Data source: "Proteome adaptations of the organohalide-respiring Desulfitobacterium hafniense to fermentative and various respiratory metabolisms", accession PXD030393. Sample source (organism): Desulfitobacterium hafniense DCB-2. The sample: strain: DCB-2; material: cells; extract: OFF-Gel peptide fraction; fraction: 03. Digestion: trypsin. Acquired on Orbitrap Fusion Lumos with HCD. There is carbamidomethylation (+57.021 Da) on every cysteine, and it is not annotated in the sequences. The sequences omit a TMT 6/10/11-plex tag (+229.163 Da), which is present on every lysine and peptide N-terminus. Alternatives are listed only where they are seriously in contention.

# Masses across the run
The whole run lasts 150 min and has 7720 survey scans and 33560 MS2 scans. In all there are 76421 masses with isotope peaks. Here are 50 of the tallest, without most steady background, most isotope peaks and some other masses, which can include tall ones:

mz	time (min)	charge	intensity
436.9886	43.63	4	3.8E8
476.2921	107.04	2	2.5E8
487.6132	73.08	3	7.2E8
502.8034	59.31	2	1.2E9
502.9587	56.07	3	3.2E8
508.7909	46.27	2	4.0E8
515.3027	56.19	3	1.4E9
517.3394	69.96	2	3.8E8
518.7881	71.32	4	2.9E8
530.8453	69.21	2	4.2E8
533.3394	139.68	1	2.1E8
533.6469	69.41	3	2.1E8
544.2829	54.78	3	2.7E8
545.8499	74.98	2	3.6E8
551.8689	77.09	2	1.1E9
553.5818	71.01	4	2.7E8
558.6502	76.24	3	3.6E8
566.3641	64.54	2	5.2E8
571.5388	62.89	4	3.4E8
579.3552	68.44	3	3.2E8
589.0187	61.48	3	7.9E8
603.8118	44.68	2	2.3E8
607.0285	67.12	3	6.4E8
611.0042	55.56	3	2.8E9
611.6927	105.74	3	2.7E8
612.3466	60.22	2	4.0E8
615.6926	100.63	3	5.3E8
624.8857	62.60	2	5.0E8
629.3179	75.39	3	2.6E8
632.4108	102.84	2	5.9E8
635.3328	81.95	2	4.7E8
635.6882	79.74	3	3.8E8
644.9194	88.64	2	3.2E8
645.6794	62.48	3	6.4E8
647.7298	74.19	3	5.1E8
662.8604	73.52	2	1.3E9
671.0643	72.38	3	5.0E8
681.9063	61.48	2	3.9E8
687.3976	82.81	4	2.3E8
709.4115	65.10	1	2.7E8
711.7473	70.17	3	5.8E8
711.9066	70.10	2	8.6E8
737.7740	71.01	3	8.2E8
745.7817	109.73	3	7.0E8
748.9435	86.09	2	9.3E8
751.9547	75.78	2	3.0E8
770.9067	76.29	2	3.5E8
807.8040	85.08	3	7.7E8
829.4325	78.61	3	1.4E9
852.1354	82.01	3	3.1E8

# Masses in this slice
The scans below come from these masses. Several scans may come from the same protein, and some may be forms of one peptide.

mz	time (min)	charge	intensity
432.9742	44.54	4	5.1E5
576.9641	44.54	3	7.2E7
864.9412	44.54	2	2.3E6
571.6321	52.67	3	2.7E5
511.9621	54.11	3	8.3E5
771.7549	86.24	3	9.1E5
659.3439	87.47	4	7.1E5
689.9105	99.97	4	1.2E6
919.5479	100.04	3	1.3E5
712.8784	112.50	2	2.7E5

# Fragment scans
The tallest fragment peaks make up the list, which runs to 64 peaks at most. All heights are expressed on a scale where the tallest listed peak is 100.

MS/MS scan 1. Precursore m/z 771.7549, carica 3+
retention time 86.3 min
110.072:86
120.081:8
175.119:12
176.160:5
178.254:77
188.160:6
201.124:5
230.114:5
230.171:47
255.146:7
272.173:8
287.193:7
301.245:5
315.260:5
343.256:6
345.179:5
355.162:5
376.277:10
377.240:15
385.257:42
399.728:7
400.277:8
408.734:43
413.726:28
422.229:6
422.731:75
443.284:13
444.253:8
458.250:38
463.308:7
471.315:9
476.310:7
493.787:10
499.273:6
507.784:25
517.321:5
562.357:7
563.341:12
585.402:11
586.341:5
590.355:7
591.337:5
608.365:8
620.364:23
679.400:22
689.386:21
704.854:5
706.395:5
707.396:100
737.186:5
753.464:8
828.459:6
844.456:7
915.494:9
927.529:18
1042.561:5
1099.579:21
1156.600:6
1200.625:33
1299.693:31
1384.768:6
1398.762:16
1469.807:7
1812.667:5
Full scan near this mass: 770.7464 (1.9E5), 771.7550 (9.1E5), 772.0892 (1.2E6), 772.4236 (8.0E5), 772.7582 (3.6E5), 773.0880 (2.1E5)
Annotation:
ion	m/z
H immonium	110.072
y1	175.119
int. VT	201.124
int. TQ	230.114
whole tag	230.171
y2-17	255.146
y2	272.173
a1	315.260
b1	343.256
y3	385.257
b2	400.277
b6-18^2+	413.726
b6^2+	422.731
b7^2+	458.250
b8^2+	507.784
b3	563.341
b4	620.364
a5	679.400
b5-18	689.386
b5	707.396
y7	828.459
b6	844.456
b7	915.494
y8	927.529
y9	1042.561
y10	1099.579
y11	1200.625
y12	1299.693
y13	1398.762
y14	1469.807
Sequence: LGYGSHAVVTGDVTQVDLPR - high
Source protein: PhoH-like protein (Dhaf_4280, B8FUL5)

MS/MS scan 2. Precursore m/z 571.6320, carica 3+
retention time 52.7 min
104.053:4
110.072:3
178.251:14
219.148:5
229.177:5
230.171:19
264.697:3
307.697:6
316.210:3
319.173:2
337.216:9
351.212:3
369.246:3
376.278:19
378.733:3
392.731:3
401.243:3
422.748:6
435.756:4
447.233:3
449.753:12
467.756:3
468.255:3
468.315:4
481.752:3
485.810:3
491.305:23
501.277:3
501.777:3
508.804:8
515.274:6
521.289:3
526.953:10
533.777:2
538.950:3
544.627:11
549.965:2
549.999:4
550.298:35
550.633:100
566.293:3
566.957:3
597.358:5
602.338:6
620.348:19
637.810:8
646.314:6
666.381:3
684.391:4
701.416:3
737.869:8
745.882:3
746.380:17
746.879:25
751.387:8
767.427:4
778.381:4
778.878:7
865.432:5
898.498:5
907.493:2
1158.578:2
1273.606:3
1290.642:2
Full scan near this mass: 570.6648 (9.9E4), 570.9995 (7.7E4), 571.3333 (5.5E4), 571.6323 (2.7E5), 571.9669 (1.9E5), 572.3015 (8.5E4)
Annotation:
ion	m/z
M immonium	104.053
whole tag	230.171
b3^2+	307.697
b4^2+	351.212
y1	376.278
b2-17	468.315
b6^2+	481.752
y2	491.305
prec-64^3+	550.298
b3-17	597.358
y3-18	602.338
y3	620.348
b4-17	684.391
b4	701.416
y4	751.387
y5	865.432
b6-64	898.498
b8-64	1158.578
b9-64	1273.606
Sequence: RVESM(ox)NMEDK - high
Source protein: Transcription termination/antitermination protein NusG (nusG, B8G1U9)

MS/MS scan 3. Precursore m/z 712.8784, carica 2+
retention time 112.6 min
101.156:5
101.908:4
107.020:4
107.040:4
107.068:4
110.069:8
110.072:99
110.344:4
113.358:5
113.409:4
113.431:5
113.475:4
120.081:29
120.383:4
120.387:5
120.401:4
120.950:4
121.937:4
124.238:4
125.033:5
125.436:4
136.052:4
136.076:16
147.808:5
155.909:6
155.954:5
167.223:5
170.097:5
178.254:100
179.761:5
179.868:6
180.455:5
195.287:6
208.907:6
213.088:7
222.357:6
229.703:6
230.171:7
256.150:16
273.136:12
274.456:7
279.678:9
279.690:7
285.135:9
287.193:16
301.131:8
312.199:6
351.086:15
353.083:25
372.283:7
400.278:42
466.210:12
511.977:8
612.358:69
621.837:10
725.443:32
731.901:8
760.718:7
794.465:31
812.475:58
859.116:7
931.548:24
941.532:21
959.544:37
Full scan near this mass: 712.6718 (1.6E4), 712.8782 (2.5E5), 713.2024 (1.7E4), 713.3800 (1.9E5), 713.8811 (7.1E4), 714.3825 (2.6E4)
Annotation:
ion	m/z
H immonium	110.072
F immonium	120.081
Y immonium	136.076
int. PD	213.088
whole tag	230.171
int. HY-28	273.136
int. FH	285.135
b1	287.193
int. HY	301.131
a2	372.283
b2	400.278
y3	466.210
b4	612.358
b5	725.443
b6-18	794.465
b6	812.475
a7	931.548
b7-18	941.532
b7	959.544
Sequence: GLPDISFHYF - high
Source protein: PhoH-like protein (Dhaf_4280, B8FUL5)

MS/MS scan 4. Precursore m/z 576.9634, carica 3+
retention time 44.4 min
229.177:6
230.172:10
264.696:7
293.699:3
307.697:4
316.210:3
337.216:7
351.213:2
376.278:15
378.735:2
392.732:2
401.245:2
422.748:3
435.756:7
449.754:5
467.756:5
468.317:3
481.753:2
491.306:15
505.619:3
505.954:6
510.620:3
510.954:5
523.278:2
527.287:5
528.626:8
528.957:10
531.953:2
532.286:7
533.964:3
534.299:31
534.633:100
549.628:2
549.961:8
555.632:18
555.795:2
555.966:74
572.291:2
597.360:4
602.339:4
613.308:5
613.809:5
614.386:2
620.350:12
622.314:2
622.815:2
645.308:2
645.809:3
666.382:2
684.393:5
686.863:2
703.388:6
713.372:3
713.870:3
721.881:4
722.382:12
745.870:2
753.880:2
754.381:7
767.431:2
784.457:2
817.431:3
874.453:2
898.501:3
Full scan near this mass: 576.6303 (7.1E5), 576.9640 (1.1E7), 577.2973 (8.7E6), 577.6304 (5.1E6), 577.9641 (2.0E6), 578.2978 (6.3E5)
Against scan 2, the neutral mass is about 15.99 Da heavier. Recurring here: scan 2's b3^2+, b4^2+, b6^2+, y1, y2 and y3.
Annotation:
ion	m/z
whole tag	230.172
b3^2+	307.697
b4^2+	351.213
y1	376.278
b2-17	468.317
b6^2+	481.753
y2	491.306
prec-64^3+	555.632
b3-17	597.360
y3-18	602.339
b3	614.386
y3	620.350
b4-17	684.393
y4-64	703.388
b5-64	784.457
y5-64	817.431
b6-64	898.501
Sequence: RVESM(ox)NM(ox)EDK - fairly high
Source protein: Transcription termination/antitermination protein NusG (nusG, B8G1U9)

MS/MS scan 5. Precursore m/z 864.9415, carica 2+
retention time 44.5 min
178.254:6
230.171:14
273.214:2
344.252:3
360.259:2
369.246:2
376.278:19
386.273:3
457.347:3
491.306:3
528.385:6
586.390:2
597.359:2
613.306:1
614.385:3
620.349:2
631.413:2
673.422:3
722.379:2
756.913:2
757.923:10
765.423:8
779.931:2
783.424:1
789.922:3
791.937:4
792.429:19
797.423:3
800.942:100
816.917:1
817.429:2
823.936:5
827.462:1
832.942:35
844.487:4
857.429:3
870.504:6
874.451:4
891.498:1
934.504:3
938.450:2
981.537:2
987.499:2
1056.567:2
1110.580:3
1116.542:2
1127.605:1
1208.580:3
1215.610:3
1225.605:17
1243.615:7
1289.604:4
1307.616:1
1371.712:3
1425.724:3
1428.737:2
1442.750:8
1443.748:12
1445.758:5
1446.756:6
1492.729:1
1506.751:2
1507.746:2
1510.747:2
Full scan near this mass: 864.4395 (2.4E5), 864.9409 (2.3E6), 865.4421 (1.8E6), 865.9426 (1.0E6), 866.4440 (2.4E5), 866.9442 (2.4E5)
Same neutral mass as scan 4, in a different charge state and at about the same time. The peaks in common include that scan's b3, y1, y2 and y3.
Annotation:
ion	m/z
whole tag	230.171
y1	376.278
b1	386.273
a2	457.347
y2	491.306
a3	586.390
b3-17	597.359
b3	614.385
y3	620.349
y5-64	817.429
prec-64^2+	832.942
b9-64	1289.604
Sequence: RVESM(ox)NM(ox)EDK - fairly high
Source protein: Transcription termination/antitermination protein NusG (nusG, B8G1U9)

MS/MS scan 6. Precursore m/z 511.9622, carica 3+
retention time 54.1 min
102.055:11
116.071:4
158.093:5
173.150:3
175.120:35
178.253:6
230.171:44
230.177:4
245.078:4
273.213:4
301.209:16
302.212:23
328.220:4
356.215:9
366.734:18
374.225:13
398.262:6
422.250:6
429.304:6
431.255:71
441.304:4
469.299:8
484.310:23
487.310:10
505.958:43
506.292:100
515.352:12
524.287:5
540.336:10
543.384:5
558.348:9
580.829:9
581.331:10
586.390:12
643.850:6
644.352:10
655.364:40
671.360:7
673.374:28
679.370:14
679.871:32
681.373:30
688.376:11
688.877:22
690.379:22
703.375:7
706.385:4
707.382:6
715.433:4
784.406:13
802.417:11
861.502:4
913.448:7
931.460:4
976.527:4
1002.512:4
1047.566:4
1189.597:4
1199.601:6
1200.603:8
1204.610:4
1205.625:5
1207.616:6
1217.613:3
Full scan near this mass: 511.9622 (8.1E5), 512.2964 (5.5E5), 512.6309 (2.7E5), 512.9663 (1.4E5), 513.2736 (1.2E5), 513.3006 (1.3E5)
Annotation: -
Sequence: no reliable match

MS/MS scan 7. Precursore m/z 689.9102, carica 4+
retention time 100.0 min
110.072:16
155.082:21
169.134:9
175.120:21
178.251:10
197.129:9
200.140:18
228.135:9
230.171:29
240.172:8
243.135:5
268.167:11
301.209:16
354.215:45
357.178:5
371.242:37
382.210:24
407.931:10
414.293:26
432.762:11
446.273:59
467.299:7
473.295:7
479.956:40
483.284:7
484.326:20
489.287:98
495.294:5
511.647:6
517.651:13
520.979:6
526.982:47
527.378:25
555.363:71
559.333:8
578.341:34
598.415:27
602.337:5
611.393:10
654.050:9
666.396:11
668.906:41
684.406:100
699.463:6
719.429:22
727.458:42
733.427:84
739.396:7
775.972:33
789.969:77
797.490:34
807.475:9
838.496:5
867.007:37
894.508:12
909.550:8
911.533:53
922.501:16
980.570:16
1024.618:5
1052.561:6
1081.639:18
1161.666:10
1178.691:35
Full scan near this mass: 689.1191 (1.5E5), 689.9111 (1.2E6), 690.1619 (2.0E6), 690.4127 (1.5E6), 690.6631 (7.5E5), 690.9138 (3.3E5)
Annotation:
ion	m/z
H immonium	110.072
int. PG	155.082
int. PV-28	169.134
y1	175.120
int. PV	197.129
int. IN-28	200.140
int. IN	228.135
whole tag	230.171
int. EL	243.135
int. LPG	268.167
b1	301.209
y3-17	354.215
int. NIE	357.178
y3	371.242
int. PGIN	382.210
b7^3+	407.931
b2	414.293
b6^2+	432.762
b8^3+	446.273
y4-17	467.299
int. KD	473.295
y4	484.326
b9^3+	489.287
int. PGINI	495.294
b10^3+	526.982
b3	527.378
y5	555.363
b11^3+	559.333
b12^3+	578.341
b4	598.415
int. KDE	602.337
b7^2+	611.393
b14^3+	654.050
y6-18	666.396
b8^2+	668.906
y6	684.406
a5	699.463
b5	727.458
b9^2+	733.427
int. EHKD	739.396
b10^2+	789.969
y7	797.490
b11^2+	838.496
b12^2+	867.007
y8-17	894.508
y8	911.533
b14^2+	980.570
y9	1024.618
y10	1081.639
y11-17	1161.666
y11	1178.691
Sequence: AIIAEHKDELPGINIEALPVR - high
Source protein: Penicillin-binding protein 2 (Dhaf_4348, B8FVF1)

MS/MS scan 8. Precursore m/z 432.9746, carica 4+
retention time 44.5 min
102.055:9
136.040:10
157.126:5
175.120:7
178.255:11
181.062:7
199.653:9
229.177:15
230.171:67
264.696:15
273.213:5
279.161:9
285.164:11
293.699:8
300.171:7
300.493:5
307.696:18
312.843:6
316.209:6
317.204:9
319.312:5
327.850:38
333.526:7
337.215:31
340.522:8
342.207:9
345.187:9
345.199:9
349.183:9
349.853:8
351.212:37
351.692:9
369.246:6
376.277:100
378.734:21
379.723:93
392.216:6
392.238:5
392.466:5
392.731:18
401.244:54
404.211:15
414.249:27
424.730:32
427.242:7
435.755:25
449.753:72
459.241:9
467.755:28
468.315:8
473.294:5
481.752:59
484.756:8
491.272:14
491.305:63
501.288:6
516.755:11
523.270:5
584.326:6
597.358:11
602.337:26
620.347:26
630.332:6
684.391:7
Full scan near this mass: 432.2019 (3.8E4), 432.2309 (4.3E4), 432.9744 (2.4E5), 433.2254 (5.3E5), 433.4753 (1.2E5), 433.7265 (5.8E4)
Same neutral mass as scan 5, at another charge and at about the same time. The peaks in common include that scan's y1, y2 and y3.
Annotation:
ion	m/z
E immonium	102.055
whole tag	230.171
b3^2+	307.696
b4-18^2+	342.207
b4^2+	351.212
y1	376.277
b5^2+	424.730
b2-17	468.315
y2-18	473.294
b6^2+	481.752
y2	491.305
b3-17	597.358
y3-18	602.337
y3	620.347
b4-17	684.391
Sequence: RVESM(ox)NM(ox)EDK - high
Source protein: Transcription termination/antitermination protein NusG (nusG, B8G1U9)

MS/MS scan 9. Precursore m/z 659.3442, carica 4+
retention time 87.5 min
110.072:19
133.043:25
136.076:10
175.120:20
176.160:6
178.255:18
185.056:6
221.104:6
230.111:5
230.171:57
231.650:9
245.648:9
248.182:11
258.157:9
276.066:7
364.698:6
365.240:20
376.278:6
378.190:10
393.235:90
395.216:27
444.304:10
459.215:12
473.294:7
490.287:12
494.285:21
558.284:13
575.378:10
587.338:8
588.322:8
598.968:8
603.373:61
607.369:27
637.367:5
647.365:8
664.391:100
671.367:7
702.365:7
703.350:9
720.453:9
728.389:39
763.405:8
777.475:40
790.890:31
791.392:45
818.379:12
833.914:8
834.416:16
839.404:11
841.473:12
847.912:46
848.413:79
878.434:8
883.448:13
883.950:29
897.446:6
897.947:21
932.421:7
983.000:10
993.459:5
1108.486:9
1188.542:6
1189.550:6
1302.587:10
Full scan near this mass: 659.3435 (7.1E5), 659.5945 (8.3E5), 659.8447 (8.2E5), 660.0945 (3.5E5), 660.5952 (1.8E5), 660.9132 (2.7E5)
Annotation:
ion	m/z
H immonium	110.072
C(cam) immonium	133.043
Y immonium	136.076
y1	175.120
y3^2+	230.111
whole tag	230.171
y2-64	258.157
y6^2+	364.698
a1	365.240
b1	393.235
y3-64	395.216
y3	459.215
b2	490.287
y4-64	494.285
y4	558.284
a3	575.378
int. KDN	587.338
int. DDK	588.322
b3	603.373
y5-64	607.369
y6-64	664.391
y5	671.367
int. DKDN	702.365
int. DDDK	703.350
y6	728.389
b4	763.405
y7-64	777.475
b9^2+	790.890
b9^2+ isotope	791.392
b10-17^2+	839.404
y7	841.473
b10^2+	847.912
b10^2+ isotope	848.413
b5	878.434
b11^2+	897.446
b6	993.459
b7	1108.486
Sequence: YPLCDDDKDNVIGLVHM(ox)R - high
Source protein: Uncharacterized protein (Dhaf_3277, B8G2E5)

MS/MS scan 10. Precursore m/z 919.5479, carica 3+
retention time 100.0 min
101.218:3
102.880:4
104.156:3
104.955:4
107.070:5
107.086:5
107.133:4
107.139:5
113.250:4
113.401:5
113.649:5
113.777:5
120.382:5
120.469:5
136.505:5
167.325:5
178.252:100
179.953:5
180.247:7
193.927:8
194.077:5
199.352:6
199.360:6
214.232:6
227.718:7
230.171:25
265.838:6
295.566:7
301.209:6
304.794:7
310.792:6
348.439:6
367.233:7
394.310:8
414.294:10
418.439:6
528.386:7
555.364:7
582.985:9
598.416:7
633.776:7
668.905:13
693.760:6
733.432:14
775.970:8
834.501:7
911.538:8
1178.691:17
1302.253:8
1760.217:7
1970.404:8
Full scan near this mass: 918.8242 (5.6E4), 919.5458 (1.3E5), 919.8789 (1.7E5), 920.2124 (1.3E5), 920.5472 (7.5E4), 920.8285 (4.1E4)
The same neutral mass as scan 7, at another charge and at about the same time. Shared peaks include scan 7's b1, b2, b4, b8^2+, b9^2+, y5, y8 and y11.
Annotation:
ion	m/z
whole tag	230.171
b1	301.209
b2	414.294
y5	555.364
b4	598.416
b8^2+	668.905
b9^2+	733.432
y8	911.538
y11	1178.691
Sequence: AIIAEHKDELPGINIEALPVR - fairly high
Source protein: Penicillin-binding protein 2 (Dhaf_4348, B8FVF1)

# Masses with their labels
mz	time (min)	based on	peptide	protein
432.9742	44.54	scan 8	RVESM(ox)NM(ox)EDK	nusG
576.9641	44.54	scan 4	RVESM(ox)NM(ox)EDK	nusG
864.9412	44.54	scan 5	RVESM(ox)NM(ox)EDK	nusG
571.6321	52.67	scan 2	RVESM(ox)NMEDK	nusG
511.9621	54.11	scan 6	no label	-
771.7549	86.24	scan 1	LGYGSHAVVTGDVTQVDLPR	PhoH-like protein (B8FUL5)
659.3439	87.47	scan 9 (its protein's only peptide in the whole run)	YPLCDDDKDNVIGLVHM(ox)R	Uncharacterized protein (B8G2E5) (rests on one peptide)
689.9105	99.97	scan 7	AIIAEHKDELPGINIEALPVR	Penicillin-binding protein 2 (B8FVF1)
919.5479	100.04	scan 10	AIIAEHKDELPGINIEALPVR	Penicillin-binding protein 2 (B8FVF1)
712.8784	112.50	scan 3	GLPDISFHYF	PhoH-like protein (B8FUL5)

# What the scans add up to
- Scans 1 and 3: 2 peptides of PhoH-like protein (Dhaf_4280, B8FUL5). These scans cover residues 251-270 and 285-294 of its 323 residues.